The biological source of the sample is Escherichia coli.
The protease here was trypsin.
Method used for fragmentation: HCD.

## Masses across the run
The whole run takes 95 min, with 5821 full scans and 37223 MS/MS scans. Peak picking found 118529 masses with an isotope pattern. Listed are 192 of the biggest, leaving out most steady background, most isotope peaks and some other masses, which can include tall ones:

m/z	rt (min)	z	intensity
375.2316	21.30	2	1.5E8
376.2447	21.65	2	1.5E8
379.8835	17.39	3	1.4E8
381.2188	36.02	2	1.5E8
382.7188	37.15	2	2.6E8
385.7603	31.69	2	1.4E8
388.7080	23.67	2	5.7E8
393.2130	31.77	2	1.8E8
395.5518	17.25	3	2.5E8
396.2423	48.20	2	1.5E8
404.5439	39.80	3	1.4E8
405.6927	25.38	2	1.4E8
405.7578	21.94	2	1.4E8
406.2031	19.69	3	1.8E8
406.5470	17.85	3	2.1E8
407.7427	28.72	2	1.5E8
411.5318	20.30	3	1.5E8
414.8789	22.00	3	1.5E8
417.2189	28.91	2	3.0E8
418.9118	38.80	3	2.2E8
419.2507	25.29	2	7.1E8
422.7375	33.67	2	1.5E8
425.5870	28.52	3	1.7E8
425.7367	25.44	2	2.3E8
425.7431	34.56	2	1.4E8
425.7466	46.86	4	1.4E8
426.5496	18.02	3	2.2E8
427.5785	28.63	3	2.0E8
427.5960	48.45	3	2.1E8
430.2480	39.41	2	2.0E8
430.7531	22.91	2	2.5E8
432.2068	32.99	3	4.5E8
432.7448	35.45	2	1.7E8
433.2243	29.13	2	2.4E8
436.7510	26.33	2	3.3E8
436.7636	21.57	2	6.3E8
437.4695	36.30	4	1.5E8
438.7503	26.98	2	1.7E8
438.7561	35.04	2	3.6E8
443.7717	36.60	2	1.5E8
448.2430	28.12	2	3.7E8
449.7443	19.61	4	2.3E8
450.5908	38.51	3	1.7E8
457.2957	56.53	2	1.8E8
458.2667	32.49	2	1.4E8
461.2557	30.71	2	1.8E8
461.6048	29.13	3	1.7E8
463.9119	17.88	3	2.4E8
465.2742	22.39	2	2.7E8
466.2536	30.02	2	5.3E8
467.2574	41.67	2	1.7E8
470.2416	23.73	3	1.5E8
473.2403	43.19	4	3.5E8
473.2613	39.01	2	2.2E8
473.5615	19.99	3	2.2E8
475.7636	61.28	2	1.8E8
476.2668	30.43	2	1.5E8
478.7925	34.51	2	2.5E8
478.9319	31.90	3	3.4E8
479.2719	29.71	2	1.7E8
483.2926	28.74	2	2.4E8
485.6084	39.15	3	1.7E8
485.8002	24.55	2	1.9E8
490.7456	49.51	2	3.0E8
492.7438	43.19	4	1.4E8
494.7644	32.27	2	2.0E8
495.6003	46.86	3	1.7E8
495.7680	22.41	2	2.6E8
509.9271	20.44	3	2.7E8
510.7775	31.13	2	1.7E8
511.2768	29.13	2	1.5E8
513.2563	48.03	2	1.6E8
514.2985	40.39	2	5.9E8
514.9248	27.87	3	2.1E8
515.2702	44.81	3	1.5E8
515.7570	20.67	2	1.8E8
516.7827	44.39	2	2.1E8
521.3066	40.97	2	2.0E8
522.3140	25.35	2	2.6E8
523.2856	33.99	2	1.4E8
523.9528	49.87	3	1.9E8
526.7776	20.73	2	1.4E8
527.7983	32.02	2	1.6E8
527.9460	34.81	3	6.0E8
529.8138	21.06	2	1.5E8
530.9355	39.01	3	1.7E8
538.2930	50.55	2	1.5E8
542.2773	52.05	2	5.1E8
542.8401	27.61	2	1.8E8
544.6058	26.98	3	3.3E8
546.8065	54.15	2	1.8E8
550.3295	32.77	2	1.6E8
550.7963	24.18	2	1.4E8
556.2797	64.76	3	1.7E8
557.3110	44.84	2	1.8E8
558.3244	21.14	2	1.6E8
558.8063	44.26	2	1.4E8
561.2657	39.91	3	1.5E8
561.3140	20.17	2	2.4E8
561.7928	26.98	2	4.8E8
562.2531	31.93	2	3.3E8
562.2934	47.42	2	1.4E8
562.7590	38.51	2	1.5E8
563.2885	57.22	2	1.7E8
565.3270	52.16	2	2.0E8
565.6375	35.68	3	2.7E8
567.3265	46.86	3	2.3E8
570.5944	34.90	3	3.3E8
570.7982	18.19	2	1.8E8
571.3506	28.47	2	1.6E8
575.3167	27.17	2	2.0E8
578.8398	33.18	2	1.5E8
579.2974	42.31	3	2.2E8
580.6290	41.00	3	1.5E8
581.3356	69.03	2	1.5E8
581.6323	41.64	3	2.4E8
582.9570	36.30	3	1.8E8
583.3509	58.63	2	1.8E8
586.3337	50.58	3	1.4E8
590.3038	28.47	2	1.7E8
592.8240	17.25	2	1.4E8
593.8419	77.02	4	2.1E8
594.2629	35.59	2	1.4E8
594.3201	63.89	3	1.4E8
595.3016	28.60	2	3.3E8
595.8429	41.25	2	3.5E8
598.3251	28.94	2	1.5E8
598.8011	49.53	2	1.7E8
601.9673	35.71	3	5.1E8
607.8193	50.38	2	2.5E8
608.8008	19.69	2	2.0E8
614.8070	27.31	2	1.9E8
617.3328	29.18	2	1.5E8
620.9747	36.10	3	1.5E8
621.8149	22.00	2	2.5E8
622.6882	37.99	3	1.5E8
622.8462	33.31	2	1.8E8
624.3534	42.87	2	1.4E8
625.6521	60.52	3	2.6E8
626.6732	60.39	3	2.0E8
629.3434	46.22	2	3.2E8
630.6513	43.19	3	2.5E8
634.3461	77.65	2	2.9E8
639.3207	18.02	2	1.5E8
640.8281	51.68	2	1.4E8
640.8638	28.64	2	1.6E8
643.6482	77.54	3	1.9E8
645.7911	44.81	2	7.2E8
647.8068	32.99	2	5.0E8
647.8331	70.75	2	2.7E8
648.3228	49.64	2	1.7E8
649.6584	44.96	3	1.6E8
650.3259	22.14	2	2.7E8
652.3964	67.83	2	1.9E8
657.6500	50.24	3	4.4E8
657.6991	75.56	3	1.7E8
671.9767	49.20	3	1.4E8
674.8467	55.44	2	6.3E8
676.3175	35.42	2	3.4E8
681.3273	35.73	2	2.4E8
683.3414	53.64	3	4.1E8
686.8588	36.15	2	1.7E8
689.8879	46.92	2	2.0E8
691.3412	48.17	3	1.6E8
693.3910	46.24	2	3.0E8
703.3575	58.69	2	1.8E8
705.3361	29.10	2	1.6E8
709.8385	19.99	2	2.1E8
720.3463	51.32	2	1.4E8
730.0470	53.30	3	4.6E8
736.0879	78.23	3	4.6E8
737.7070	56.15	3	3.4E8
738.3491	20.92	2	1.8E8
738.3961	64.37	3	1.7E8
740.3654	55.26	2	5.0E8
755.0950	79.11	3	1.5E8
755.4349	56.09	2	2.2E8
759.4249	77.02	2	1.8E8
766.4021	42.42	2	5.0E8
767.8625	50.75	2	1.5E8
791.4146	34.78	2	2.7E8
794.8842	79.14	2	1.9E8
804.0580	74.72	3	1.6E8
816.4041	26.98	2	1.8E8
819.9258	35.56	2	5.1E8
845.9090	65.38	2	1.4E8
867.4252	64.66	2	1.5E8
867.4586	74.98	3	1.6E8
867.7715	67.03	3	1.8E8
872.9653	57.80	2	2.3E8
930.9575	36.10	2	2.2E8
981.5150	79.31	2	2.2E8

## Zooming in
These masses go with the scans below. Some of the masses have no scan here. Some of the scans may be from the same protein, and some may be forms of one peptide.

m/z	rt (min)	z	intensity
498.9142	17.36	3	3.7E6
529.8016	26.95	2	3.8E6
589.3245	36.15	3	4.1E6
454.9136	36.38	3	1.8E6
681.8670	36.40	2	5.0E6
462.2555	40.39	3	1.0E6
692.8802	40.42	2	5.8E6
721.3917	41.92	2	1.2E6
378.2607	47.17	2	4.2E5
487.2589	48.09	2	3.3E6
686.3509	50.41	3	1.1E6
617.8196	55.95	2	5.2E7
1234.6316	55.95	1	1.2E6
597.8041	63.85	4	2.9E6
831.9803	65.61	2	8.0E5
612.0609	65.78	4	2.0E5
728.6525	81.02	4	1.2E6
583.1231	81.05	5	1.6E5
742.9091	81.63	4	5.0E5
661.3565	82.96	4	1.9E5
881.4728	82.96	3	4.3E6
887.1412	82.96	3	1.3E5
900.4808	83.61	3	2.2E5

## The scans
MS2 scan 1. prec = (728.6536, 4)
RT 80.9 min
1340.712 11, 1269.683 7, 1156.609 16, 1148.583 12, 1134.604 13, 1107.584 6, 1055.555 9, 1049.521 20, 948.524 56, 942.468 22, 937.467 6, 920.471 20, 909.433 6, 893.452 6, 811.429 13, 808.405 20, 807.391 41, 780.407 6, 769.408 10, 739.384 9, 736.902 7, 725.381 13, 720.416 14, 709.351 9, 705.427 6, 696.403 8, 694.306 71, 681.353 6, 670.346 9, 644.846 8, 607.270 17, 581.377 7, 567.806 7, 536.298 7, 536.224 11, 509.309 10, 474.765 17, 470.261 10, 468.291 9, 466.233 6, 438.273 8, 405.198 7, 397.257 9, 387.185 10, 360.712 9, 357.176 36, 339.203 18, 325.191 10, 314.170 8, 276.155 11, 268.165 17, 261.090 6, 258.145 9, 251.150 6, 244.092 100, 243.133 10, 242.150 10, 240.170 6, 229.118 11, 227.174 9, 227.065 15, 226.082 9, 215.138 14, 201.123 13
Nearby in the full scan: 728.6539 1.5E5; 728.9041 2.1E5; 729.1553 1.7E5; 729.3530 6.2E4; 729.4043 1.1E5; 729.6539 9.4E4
Fragment matches: 242.150 -> internal-GIA | 268.165 -> internal-PGI | 314.170 -> internal-ELA | 325.191 -> b5++ | 339.203 -> internal-PGIA | 360.712 -> b6++ | 397.257 -> y3 | 438.273 -> internal-PGIAV | 468.291 -> y4 | 474.765 -> b8++ | 509.309 -> internal-PGIAVA | 536.298 -> b4 | 567.806 -> b9++ | 581.377 -> y5 | 644.846 -> b11++ | 696.403 -> y6 | 720.416 -> b6 | 736.902 -> b13++ | 811.429 -> y7 | 942.468 -> y8 | 948.524 -> b8 | 1055.555 -> y9 | 1134.604 -> b9 | 1156.609 -> y10 | 1269.683 -> y11 | 1340.712 -> y12
Top hit: LRHELALDWPGIAVALTLMDDIAHLK, confident
Source protein: Chaperone modulatory protein CbpM (cbpM, P63265)

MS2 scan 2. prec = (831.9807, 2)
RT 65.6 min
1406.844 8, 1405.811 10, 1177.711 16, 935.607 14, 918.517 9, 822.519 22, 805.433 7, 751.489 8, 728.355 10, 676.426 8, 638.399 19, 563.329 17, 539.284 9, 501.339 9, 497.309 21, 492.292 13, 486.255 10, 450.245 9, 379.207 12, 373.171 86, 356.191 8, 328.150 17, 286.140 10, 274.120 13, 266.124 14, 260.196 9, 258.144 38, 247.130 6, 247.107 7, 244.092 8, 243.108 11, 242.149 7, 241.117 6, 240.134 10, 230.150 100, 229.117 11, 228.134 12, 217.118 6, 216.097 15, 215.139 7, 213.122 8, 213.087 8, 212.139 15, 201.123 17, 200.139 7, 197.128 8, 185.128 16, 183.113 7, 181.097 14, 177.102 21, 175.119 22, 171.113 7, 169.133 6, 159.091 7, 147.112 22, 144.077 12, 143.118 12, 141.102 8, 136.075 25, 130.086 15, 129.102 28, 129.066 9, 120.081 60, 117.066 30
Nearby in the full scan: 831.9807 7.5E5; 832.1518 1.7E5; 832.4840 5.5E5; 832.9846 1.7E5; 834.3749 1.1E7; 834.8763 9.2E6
Fragment matches: 117.066 -> a1 | 129.102 -> y1-H2O | 130.086 -> y1-NH3 | 147.112 -> y1 | 185.128 -> internal-IA | 200.139 -> internal-IN-CO | 201.123 -> internal-LD-CO | 228.134 -> internal-IN | 229.117 -> internal-LD | 230.150 -> a2 | 240.134 -> b2-H2O | 242.149 -> internal-QI | 243.108 -> internal-NQ | 258.144 -> b2 | 260.196 -> y2 | 266.124 -> internal-HQ | 356.191 -> internal-INQ | 373.171 -> b3 | 379.207 -> internal-LHQ | 450.245 -> internal-ALHQ | 486.255 -> b4 | 492.292 -> internal-LHQL | 501.339 -> y4 | 638.399 -> y5 | 728.355 -> b6 | 751.489 -> y6 | 822.519 -> y7 | 935.607 -> y8 | 1177.711 -> y10 | 1405.811 -> y12
Top hit: (cam)-SLDINQIALHQLIK, likely
Source protein: Nucleoid-associated protein YejK (yejK, Q8XE68), if the peptide is right

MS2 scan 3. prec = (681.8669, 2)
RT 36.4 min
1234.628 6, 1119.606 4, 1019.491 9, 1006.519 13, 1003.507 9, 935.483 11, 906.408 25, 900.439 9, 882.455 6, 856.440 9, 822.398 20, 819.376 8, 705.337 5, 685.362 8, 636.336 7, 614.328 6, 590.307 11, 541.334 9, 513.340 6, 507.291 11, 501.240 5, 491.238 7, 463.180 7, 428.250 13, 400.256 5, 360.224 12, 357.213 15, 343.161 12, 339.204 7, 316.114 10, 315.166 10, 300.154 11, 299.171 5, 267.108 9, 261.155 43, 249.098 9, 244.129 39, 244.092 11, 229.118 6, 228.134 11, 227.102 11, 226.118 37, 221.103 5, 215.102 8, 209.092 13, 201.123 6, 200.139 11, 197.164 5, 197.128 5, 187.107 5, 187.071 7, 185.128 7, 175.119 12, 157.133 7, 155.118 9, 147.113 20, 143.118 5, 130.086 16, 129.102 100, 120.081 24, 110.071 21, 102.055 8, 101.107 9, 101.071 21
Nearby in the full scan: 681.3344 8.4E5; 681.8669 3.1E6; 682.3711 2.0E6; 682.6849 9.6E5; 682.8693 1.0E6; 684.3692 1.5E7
Fragment matches: 101.107 -> a1 | 102.055 -> immonium E | 120.081 -> immonium F | 129.102 -> y1-H2O | 130.086 -> y1-NH3 | 147.113 -> y1 | 157.133 -> internal-IA-CO | 185.128 -> internal-IA | 187.071 -> internal-GE | 201.123 -> internal-DI-CO | 226.118 -> b2-H2O | 227.102 -> b2-NH3 | 229.118 -> internal-DI | 244.129 -> b2 | 261.155 -> y2 | 300.154 -> internal-DIA | 316.114 -> internal-GEE | 339.204 -> b3-H2O | 357.213 -> b3 | 360.224 -> y3 | 400.256 -> a4 | 428.250 -> b4 | 463.180 -> internal-GEEF | 507.291 -> y4 | 513.340 -> a5 | 541.334 -> b5 | 636.336 -> y5 | 822.398 -> y7 | 856.440 -> b8 | 935.483 -> y8 | 1003.507 -> b9 | 1006.519 -> y9 | 1119.606 -> y10 | 1234.628 -> y11
Top hit: KDIALGEEFVNK, confident
Source protein: Malate dehydrogenase (mdh, P61891)
Looks chimeric with: VDQLSNDVNAMR [z=2] - 175.119 -> y1 | 215.102 -> b2 | 343.161 -> b3 | 491.238 -> y4 | 590.307 -> y5 | 705.337 -> y6 | 819.376 -> y7 | 906.408 -> y8 | 1019.491 -> y9

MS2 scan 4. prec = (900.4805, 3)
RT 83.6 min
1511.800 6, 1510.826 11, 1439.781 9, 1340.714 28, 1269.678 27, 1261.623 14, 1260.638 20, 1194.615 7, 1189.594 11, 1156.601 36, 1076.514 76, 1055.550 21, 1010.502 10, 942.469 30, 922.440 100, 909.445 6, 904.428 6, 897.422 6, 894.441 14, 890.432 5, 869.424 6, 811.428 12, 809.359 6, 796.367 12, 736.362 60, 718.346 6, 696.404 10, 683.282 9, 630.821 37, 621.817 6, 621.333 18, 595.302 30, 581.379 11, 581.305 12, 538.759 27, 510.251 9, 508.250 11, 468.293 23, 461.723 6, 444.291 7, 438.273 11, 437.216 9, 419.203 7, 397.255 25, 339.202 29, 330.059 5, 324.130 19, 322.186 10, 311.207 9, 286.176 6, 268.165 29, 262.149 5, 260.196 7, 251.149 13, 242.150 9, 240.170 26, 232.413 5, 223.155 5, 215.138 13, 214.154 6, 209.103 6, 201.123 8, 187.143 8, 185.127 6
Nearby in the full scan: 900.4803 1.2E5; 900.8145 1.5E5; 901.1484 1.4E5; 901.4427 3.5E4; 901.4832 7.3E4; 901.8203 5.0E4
Fragment matches: 185.127 -> internal-LA | 187.143 -> internal-LT-CO | 209.103 -> internal-AH | 215.138 -> internal-LT | 223.155 -> internal-HL-CO | 242.150 -> internal-GIA | 251.149 -> internal-HL | 260.196 -> y2 | 268.165 -> internal-PGI | 286.176 -> internal-ALT | 322.186 -> internal-IAH | 324.130 -> b2 | 339.202 -> internal-PGIA | 397.255 -> y3 | 419.203 -> b3-H2O | 437.216 -> b3 | 438.273 -> internal-PGIAV | 461.723 -> b7++ | 468.293 -> y4 | 508.250 -> b4 | 510.251 -> b8++ | 538.759 -> b9++ | 581.379 -> y5 | 595.302 -> b10++ | 621.333 -> b5 | 621.817 -> b11-H2O++ | 630.821 -> b11++ | 696.404 -> y6 | 718.346 -> b6-H2O | 736.362 -> b6 | 811.428 -> y7 | 894.441 -> a7 | 904.428 -> b7-H2O | 922.440 -> b7 | 942.469 -> y8 | 1055.550 -> y9 | 1076.514 -> b9 | 1156.601 -> y10 | 1189.594 -> b10 | 1260.638 -> b11 | 1269.678 -> y11 | 1340.714 -> y12 | 1439.781 -> y13 | 1510.826 -> y14
Top hit: H(cam)ELALDWPGIAVALTLMDDIAHLK, possible or (cam)-HELALDWPGIAVALTLMDDIAHLK, unlikely or HE(cam)LALDWPGIAVALTLMDDIAHLK, unlikely
These differ only in where the modification sits.
Source protein: Chaperone modulatory protein CbpM (cbpM, P63265), if the peptide is right

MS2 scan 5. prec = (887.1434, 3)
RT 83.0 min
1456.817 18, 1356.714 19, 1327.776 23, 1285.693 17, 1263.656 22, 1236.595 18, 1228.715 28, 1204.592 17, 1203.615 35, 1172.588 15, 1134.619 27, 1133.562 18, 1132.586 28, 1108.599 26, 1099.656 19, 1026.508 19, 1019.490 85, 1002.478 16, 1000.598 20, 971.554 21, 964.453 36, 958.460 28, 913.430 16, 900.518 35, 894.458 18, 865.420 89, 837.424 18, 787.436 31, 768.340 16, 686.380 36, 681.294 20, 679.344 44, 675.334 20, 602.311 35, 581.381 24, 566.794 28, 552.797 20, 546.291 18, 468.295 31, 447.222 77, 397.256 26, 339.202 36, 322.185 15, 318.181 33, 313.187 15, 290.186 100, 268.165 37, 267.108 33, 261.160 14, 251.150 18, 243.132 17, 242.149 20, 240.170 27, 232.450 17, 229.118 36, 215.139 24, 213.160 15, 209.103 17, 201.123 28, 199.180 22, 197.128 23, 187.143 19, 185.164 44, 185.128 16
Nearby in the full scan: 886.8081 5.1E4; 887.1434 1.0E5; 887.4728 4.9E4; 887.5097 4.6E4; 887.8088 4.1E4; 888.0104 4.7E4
Fragment matches: 242.149 -> internal-GIA | 267.108 -> b2 | 268.165 -> internal-PGI | 322.185 -> internal-IAH | 339.202 -> internal-PGIA | 397.256 -> y3 | 468.295 -> y4 | 566.794 -> b10++ | 581.381 -> y5 | 602.311 -> b11++ | 679.344 -> b6 | 837.424 -> a7 | 865.420 -> b7 | 958.460 -> y8 | 1019.490 -> b9 | 1108.599 -> y10-CH4SO | 1132.586 -> b10 | 1172.588 -> y10 | 1203.615 -> b11 | 1285.693 -> y11 | 1356.714 -> y12
Top hit: HELALDWPGIAVALTLM(ox)DDIAHLK selected as M+1, probable
Source protein: Chaperone modulatory protein CbpM (cbpM, P63265)

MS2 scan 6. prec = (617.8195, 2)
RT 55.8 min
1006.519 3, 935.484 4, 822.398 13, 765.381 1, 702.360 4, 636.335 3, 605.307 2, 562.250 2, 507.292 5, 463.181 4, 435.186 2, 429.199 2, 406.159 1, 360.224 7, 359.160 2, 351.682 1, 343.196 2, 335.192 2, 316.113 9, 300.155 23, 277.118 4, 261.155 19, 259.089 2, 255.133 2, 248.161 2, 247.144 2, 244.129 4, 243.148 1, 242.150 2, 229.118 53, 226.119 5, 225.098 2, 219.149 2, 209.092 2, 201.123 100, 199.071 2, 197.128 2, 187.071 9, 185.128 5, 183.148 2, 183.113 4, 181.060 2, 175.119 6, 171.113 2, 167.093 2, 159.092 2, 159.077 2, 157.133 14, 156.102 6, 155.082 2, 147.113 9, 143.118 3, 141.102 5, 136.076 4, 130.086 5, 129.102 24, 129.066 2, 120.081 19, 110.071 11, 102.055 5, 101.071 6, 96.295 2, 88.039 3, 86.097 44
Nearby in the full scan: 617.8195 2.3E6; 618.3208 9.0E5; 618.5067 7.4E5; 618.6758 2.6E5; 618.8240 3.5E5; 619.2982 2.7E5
Against scan 3, the neutral mass is about 128.09 Da lighter. The peaks in common include that scan's y1, y2, y3, y4, y5, y7, y8 and y9. Shifted by that mass: that scan's b3 to 229.118 (b2 here), b4 to 300.155 (b3 here).
Fragment matches: 86.097 -> immonium L/I | 88.039 -> a1 | 102.055 -> immonium E | 120.081 -> immonium F | 129.102 -> y1-H2O | 130.086 -> y1-NH3 | 143.118 -> internal-LG-CO | 147.113 -> y1 | 157.133 -> internal-IA-CO | 159.077 -> internal-GE-CO | 171.113 -> internal-LG | 185.128 -> internal-IA | 187.071 -> internal-GE | 201.123 -> a2 | 219.149 -> internal-FV-CO | 229.118 -> b2 | 242.150 -> internal-ALG | 244.129 -> y2-NH3 | 247.144 -> internal-FV | 261.155 -> y2 | 277.118 -> internal-EF | 300.155 -> b3 | 316.113 -> internal-GEE | 343.196 -> y3-NH3 | 360.224 -> y3 | 406.159 -> internal-EEF | 429.199 -> internal-LGEE | 463.181 -> internal-GEEF | 507.292 -> y4 | 636.335 -> y5 | 765.381 -> y6 | 822.398 -> y7 | 935.484 -> y8 | 1006.519 -> y9
Top hit: DIALGEEFVNK, confident
Source protein: Malate dehydrogenase (mdh, P61891)

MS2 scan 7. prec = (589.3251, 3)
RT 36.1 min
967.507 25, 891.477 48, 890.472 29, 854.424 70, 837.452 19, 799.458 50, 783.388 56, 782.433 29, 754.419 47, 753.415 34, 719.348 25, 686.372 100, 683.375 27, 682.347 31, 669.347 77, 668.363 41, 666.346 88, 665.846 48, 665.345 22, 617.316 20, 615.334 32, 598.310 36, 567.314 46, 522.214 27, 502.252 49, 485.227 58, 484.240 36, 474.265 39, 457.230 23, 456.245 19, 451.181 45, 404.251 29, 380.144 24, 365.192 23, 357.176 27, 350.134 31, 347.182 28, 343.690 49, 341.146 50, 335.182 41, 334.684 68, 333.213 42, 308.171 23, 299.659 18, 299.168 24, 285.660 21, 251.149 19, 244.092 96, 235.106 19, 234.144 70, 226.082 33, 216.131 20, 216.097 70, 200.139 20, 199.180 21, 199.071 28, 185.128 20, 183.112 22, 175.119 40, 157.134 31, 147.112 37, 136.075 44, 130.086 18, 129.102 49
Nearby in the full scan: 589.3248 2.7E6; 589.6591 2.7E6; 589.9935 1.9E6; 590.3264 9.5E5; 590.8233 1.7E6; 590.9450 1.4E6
Fragment matches: 129.102 -> y1-H2O | 130.086 -> y1-NH3 | 136.075 -> immonium Y | 147.112 -> y1 | 157.134 -> internal-IA-CO | 185.128 -> internal-IA | 200.139 -> a2 | 216.131 -> y2-H2O | 234.144 -> y2 | 235.106 -> internal-YA | 251.149 -> internal-HI | 299.168 -> b5-H2O++ | 299.659 -> b5-NH3++ | 308.171 -> b5++ | 333.213 -> y3 | 334.684 -> b6-H2O++ | 343.690 -> b6++ | 347.182 -> b3-H2O | 350.134 -> internal-DYA | 365.192 -> b3 | 380.144 -> internal-TDY | 404.251 -> y4 | 451.181 -> internal-ATDY | 484.240 -> b4-H2O | 485.227 -> b4-NH3 | 502.252 -> b4 | 567.314 -> y5 | 598.310 -> b5-NH3 | 615.334 -> b5 | 668.363 -> b6-H2O | 669.347 -> b6-NH3 | 686.372 -> b6 | 782.433 -> b7-NH3 | 783.388 -> y7 | 799.458 -> b7 | 854.424 -> y8 | 967.507 -> y9
Top hit: QVHHIAIIATDYAVSK, confident
Source protein: Uncharacterized protein YaeR (yaeR, P52096)

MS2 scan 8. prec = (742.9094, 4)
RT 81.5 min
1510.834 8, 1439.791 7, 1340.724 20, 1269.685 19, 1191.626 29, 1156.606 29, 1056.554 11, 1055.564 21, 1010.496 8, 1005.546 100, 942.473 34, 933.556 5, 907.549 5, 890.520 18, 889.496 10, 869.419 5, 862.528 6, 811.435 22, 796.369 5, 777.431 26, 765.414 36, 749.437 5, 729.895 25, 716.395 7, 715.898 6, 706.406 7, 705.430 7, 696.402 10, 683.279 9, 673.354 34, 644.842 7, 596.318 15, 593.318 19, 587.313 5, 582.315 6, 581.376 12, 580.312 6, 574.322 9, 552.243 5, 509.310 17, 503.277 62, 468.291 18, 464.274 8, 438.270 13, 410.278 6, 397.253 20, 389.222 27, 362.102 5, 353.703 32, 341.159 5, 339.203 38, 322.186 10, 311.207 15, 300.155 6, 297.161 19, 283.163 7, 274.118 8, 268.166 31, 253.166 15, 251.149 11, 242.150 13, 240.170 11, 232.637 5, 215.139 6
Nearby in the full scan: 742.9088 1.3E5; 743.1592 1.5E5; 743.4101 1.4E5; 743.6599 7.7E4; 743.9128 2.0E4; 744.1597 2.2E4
Compared with scan 1, this peptide measures about 57.02 Da heavier. Recurring here: scan 1's y4, y5, y6, y7, y8, y10, y11 and y12. Shifted by that mass, divided by the ion's charge: scan 1's b4 to 593.318, b5++ to 353.703, b6 to 777.431, b6++ to 389.222, b8 to 1005.546.
Fragment matches: 215.139 -> internal-LT | 232.637 -> b3++ | 242.150 -> internal-GIA | 251.149 -> internal-HL | 268.166 -> internal-PGI | 297.161 -> b4++ | 300.155 -> internal-ALD | 322.186 -> internal-IAH | 339.203 -> internal-PGIA | 341.159 -> internal-WPG | 353.703 -> b5++ | 362.102 -> internal-MDD | 389.222 -> b6++ | 397.253 -> y3 | 438.270 -> internal-PGIAV | 464.274 -> b3 | 468.291 -> y4 | 503.277 -> b8++ | 509.310 -> internal-PGIAVA | 581.376 -> y5 | 587.313 -> b9-H2O++ | 593.318 -> b4 | 596.318 -> b9++ | 644.842 -> b10++ | 673.354 -> b11++ | 696.402 -> y6 | 729.895 -> b12++ | 749.437 -> a6 | 765.414 -> b13++ | 777.431 -> b6 | 811.435 -> y7 | 862.528 -> a7 | 889.496 -> y17++ | 890.520 -> b7 | 942.473 -> y8 | 1005.546 -> b8 | 1156.606 -> y10 | 1191.626 -> b9 | 1269.685 -> y11 | 1340.724 -> y12 | 1439.791 -> y13 | 1510.834 -> y14
Top hit: (cam)-LRHELALDWPGIAVALTLMDDIAHLK, possible or LRH(cam)ELALDWPGIAVALTLMDDIAHLK, unlikely
These differ only in where the modification sits.
Source protein: Chaperone modulatory protein CbpM (cbpM, P63265), if the peptide is right

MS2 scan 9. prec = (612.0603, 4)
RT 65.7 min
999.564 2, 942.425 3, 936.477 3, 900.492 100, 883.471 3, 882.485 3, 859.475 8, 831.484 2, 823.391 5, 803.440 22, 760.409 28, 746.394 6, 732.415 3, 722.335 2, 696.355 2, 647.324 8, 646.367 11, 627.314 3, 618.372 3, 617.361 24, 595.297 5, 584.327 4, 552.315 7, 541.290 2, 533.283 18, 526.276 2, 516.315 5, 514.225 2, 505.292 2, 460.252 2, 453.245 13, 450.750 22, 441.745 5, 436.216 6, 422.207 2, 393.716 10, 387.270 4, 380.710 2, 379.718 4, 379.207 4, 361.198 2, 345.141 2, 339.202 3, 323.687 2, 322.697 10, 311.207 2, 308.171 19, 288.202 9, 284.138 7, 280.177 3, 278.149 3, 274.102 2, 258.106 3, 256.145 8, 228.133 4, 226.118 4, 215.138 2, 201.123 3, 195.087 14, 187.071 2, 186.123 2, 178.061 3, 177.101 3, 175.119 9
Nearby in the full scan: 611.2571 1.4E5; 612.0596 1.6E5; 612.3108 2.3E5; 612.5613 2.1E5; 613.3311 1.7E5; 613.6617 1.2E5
Fragment matches: -
Top hit: unknown

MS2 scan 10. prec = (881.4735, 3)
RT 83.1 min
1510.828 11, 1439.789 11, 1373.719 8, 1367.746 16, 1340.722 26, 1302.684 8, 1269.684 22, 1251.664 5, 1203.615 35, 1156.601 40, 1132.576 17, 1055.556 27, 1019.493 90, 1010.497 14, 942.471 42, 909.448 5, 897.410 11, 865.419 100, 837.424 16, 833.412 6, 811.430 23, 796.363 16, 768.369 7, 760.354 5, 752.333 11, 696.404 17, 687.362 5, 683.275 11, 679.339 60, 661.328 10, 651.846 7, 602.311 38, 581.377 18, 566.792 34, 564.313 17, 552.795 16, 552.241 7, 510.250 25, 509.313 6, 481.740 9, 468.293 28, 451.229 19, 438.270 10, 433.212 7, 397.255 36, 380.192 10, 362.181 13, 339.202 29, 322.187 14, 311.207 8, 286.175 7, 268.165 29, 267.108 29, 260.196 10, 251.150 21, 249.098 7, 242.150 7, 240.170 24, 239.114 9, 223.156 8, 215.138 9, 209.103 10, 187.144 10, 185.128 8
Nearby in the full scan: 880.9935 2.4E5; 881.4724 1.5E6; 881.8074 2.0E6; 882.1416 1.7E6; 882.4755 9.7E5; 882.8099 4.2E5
Relative to scan 1, the neutral mass is about 269.19 Da lighter. Recurring here: that scan's y5, y6, y7, y8, y9, y10, y11 and y12. Shifted by that mass, divided by the ion's charge: that scan's b4 to 267.108 (b2 here), b6 to 451.229 (b4 here), b8 to 679.339 (b6 here), b9 to 865.419 (b7 here), b9++ to 433.212 (b7++ here).
Fragment matches: 185.128 -> internal-LA | 187.144 -> internal-LT-CO | 209.103 -> internal-AH | 215.138 -> internal-LT | 223.156 -> internal-HL-CO | 239.114 -> a2 | 242.150 -> internal-GIA | 249.098 -> b2-H2O | 251.150 -> internal-HL | 260.196 -> y2 | 267.108 -> b2 | 268.165 -> internal-PGI | 286.175 -> internal-ALT | 322.187 -> internal-IAH | 339.202 -> internal-PGIA | 362.181 -> b3-H2O | 380.192 -> b3 | 397.255 -> y3 | 433.212 -> b7++ | 438.270 -> internal-PGIAV | 451.229 -> b4 | 468.293 -> y4 | 481.740 -> b8++ | 510.250 -> b9++ | 564.313 -> b5 | 566.792 -> b10++ | 581.377 -> y5 | 602.311 -> b11++ | 651.846 -> b12++ | 661.328 -> b6-H2O | 679.339 -> b6 | 687.362 -> b13++ | 696.404 -> y6 | 811.430 -> y7 | 837.424 -> a7 | 865.419 -> b7 | 942.471 -> y8 | 1019.493 -> b9 | 1055.556 -> y9 | 1132.576 -> b10 | 1156.601 -> y10 | 1203.615 -> b11 | 1251.664 -> y11-H2O | 1269.684 -> y11 | 1302.684 -> b12 | 1340.722 -> y12 | 1373.719 -> b13 | 1439.789 -> y13 | 1510.828 -> y14
Top hit: HELALDWPGIAVALTLMDDIAHLK, confident
Source protein: Chaperone modulatory protein CbpM (cbpM, P63265)

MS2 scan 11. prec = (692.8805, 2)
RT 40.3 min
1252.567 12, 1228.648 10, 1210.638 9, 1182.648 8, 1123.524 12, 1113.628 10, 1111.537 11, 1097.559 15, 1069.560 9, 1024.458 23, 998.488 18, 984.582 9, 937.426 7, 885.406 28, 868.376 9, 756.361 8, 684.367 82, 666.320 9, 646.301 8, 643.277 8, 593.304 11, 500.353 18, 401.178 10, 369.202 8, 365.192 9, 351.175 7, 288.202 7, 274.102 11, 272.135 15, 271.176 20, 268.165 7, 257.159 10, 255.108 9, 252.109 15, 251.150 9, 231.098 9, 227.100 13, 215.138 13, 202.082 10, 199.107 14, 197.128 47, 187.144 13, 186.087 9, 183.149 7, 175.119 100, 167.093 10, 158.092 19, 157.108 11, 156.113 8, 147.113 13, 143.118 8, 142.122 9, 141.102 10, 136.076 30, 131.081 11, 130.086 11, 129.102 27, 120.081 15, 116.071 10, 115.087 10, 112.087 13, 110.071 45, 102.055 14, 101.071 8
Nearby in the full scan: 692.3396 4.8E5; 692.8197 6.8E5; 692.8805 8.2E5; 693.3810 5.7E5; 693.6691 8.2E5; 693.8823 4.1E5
Fragment matches: 101.071 -> immonium Q | 102.055 -> immonium E | 112.087 -> immonium R-NH3 | 157.108 -> y1-H2O | 158.092 -> y1-NH3 | 175.119 -> y1 | 255.108 -> b2-NH3 | 271.176 -> y2-NH3 | 272.135 -> b2 | 288.202 -> y2 | 401.178 -> b3 | 500.353 -> y4 | 643.277 -> b5 | 684.367 -> p-NH3++ | 756.361 -> b6 | 868.376 -> b7-NH3 | 885.406 -> b7 | 984.582 -> y8 | 998.488 -> b8 | 1069.560 -> a9 | 1097.559 -> b9 | 1113.628 -> y9 | 1182.648 -> a10 | 1210.638 -> b10 | 1228.648 -> y10
Top hit: RDEQNLELVLR, confident
Source protein: Nucleoid-associated protein YejK (yejK, Q8XE68)

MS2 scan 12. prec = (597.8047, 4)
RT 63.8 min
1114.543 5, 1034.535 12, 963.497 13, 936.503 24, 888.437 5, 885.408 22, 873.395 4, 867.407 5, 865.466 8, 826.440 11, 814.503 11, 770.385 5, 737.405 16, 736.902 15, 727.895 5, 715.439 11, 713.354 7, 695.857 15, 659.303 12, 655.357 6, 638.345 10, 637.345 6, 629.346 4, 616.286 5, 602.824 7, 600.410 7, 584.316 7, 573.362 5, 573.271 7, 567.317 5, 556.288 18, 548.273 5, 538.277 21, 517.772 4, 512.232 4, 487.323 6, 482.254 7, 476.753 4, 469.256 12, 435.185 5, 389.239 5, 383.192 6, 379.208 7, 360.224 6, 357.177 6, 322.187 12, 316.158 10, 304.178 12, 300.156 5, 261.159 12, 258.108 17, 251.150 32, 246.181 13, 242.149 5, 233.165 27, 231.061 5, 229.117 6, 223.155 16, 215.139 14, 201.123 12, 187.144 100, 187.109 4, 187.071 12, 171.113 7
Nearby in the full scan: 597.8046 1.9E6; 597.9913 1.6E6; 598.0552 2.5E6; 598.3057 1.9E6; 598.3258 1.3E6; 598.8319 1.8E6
Fragment matches: 171.113 -> internal-AV | 187.071 -> internal-DA | 187.109 -> internal-SV | 201.123 -> internal-DI-CO | 223.155 -> a2 | 229.117 -> internal-DI | 231.061 -> internal-DD | 242.149 -> internal-AAV | 246.181 -> y2 | 251.150 -> b2 | 258.108 -> internal-DAA | 300.156 -> internal-IDA | 304.178 -> b3-H2O | 322.187 -> b3 | 357.177 -> y6++ | 360.224 -> y3 | 379.208 -> internal-AVAH | 469.256 -> b4 | 482.254 -> y8++ | 517.772 -> y9++ | 538.277 -> b5-H2O | 556.288 -> b5 | 584.316 -> y5 | 602.824 -> y11++ | 629.346 -> y12-H2O++ | 637.345 -> b6-H2O | 638.345 -> y12++ | 655.357 -> b6 | 695.857 -> y13++ | 713.354 -> y6 | 770.385 -> b7 | 826.440 -> y7 | 867.407 -> b8-H2O | 885.408 -> b8 | 963.497 -> y8 | 1034.535 -> y9
Top hit: HLAFSVDDIDAAVAHLESHNVK, confident
Source protein: Uncharacterized protein YaeR (yaeR, P52096)

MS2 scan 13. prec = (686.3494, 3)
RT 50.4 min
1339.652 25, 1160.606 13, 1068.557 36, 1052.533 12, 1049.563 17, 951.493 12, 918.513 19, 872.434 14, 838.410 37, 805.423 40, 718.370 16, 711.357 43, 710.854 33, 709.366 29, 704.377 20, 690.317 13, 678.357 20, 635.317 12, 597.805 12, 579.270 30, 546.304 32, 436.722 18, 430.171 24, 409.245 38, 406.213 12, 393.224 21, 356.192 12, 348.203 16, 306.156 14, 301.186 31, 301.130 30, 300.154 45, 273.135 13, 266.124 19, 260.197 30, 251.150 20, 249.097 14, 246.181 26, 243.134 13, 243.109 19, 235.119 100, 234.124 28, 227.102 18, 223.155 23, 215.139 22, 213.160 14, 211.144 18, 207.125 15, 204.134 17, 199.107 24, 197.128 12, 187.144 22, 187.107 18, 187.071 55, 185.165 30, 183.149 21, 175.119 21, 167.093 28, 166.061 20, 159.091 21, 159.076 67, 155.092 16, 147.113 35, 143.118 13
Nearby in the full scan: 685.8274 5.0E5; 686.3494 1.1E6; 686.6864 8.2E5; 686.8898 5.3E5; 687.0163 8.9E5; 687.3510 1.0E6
Fragment matches: -
Top hit: unidentified
A peptide near this m/z would explain some peaks: VINQLTGGLAGMAK [z=2] - 147.113 -> y1 | 213.160 -> b2 | 406.213 -> y4 | 704.377 -> y8 | 805.423 -> y9 | 918.513 -> y10 | 1160.606 -> y12

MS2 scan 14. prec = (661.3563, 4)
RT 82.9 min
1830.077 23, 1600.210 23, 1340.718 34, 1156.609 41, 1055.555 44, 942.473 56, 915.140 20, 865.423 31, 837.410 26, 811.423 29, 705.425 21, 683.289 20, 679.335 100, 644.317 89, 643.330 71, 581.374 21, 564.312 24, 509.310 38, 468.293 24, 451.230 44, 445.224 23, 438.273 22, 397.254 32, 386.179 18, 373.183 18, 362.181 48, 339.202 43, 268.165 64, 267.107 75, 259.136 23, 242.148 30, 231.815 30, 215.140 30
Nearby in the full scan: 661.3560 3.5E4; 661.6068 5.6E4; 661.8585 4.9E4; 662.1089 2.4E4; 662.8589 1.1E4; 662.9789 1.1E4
The same neutral mass as scan 10, at another charge and at about the same time. Shared peaks include scan 10's y3, y4, y5, y7, y8, y9, y10 and y12.
Fragment matches: 215.140 -> internal-LT | 242.148 -> internal-GIA | 267.107 -> b2 | 268.165 -> internal-PGI | 339.202 -> internal-PGIA | 362.181 -> b3-H2O | 397.254 -> y3 | 451.230 -> b4 | 468.293 -> y4 | 509.310 -> internal-PGIAVA | 564.312 -> b5 | 581.374 -> y5 | 679.335 -> b6 | 811.423 -> y7 | 865.423 -> b7 | 942.473 -> y8 | 1055.555 -> y9 | 1156.609 -> y10 | 1340.718 -> y12
Top hit: HELALDWPGIAVALTLMDDIAHLK, confident
Source protein: Chaperone modulatory protein CbpM (cbpM, P63265)

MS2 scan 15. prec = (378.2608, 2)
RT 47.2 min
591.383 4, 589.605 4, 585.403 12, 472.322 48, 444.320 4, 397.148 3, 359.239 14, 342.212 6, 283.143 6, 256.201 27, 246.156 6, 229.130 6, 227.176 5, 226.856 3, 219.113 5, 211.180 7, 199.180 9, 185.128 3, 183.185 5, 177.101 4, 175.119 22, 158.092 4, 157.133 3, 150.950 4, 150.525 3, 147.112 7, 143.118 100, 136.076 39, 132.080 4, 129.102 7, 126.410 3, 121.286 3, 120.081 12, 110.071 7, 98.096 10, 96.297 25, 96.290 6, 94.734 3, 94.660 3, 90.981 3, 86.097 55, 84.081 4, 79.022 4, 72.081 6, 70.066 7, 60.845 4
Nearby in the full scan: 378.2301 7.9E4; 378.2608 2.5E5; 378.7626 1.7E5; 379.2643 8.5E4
Fragment matches: 86.097 -> immonium L/I | 158.092 -> y1-NH3 | 175.119 -> y1 | 199.180 -> a2 | 227.176 -> b2 | 229.130 -> y2-NH3 | 246.156 -> y2 | 256.201 -> a3 | 342.212 -> y3-NH3 | 359.239 -> y3 | 472.322 -> y4
Top hit: ILGLLAR, probable
Source protein: DNA processing chain A (ECs_4280, Q8X6W8)

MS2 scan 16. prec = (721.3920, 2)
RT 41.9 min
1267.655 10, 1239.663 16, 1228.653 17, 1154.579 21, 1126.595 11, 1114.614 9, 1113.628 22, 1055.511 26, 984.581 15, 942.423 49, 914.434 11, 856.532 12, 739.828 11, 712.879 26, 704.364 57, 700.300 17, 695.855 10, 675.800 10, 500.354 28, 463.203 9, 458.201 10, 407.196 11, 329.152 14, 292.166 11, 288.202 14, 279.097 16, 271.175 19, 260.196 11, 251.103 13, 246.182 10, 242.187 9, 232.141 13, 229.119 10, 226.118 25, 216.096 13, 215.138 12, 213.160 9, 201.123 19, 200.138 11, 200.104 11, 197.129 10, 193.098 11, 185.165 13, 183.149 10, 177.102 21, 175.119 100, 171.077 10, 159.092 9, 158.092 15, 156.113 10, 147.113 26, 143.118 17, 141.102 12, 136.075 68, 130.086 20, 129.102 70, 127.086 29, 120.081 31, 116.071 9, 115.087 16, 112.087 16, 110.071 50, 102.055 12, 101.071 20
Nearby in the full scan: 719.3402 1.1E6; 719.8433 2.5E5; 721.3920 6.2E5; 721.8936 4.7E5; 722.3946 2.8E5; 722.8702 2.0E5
Relative to scan 11, the neutral mass is about 57.02 Da heavier. Shared peaks include that scan's y1, y2, y4, y8, y9 and y10. Shifted by that mass: scan 11's b2 to 329.152, b3 to 458.201, b5 to 700.300, b7 to 942.423, b8 to 1055.511.
Fragment matches: 101.071 -> immonium Q | 102.055 -> immonium E | 112.087 -> immonium R-NH3 | 158.092 -> y1-NH3 | 175.119 -> y1 | 271.175 -> y2-NH3 | 288.202 -> y2 | 329.152 -> b2 | 407.196 -> b6++ | 458.201 -> b3 | 463.203 -> b7-NH3++ | 500.354 -> y4 | 700.300 -> b5 | 712.879 -> p-NH3++ | 856.532 -> y7 | 914.434 -> a7 | 942.423 -> b7 | 984.581 -> y8 | 1055.511 -> b8 | 1113.628 -> y9 | 1154.579 -> b9 | 1228.653 -> y10 | 1239.663 -> a10 | 1267.655 -> b10
Top hit: (cam)-RDEQNLELVLR, likely
Source protein: Nucleoid-associated protein YejK (yejK, Q8XE68), if the peptide is right

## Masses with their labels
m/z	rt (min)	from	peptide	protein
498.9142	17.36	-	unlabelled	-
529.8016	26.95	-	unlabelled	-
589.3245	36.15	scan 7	QVHHIAIIATDYAVSK	yaeR
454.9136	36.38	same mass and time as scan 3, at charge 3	KDIALGEEFVNK	mdh
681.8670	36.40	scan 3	KDIALGEEFVNK	mdh
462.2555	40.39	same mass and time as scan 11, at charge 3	RDEQNLELVLR	yejK
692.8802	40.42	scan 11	RDEQNLELVLR	yejK
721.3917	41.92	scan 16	(cam)-RDEQNLELVLR (uncertain)	yejK, if the peptide is right
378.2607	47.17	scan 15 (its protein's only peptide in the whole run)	ILGLLAR	DNA processing chain A (Q8X6W8) (rests on one peptide)
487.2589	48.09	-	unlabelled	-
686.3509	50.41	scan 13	unlabelled	-
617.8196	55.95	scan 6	DIALGEEFVNK	mdh
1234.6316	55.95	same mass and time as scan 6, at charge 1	DIALGEEFVNK	mdh
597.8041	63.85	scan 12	HLAFSVDDIDAAVAHLESHNVK	yaeR
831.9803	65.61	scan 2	(cam)-SLDINQIALHQLIK (uncertain)	yejK, if the peptide is right
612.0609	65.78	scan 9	unlabelled	-
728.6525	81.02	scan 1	LRHELALDWPGIAVALTLMDDIAHLK	cbpM
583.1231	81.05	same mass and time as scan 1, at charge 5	LRHELALDWPGIAVALTLMDDIAHLK	cbpM
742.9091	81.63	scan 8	(cam)-LRHELALDWPGIAVALTLMDDIAHLK (uncertain)	cbpM, if the peptide is right
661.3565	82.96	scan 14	HELALDWPGIAVALTLMDDIAHLK	cbpM
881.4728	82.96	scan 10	HELALDWPGIAVALTLMDDIAHLK	cbpM
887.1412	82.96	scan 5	HELALDWPGIAVALTLM(ox)DDIAHLK selected as M+1	cbpM
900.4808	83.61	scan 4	H(cam)ELALDWPGIAVALTLMDDIAHLK (only a guess)	cbpM, if the peptide is right

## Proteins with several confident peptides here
- Scans 1, 5, 10 and 14: 2 peptides of Chaperone modulatory protein CbpM (cbpM, P63265). These scans cover residues 59-84 of its 101 residues. Scans 4 and 8 may belong here too.
- Scans 3 and 6: 2 peptides of Malate dehydrogenase (mdh, P61891). These scans cover residues 301-312 of its 312 residues.
- Scans 7 and 12: 2 peptides of Uncharacterized protein YaeR (yaeR, P52096). These scans cover residues 6-21 and 78-99 of its 129 residues.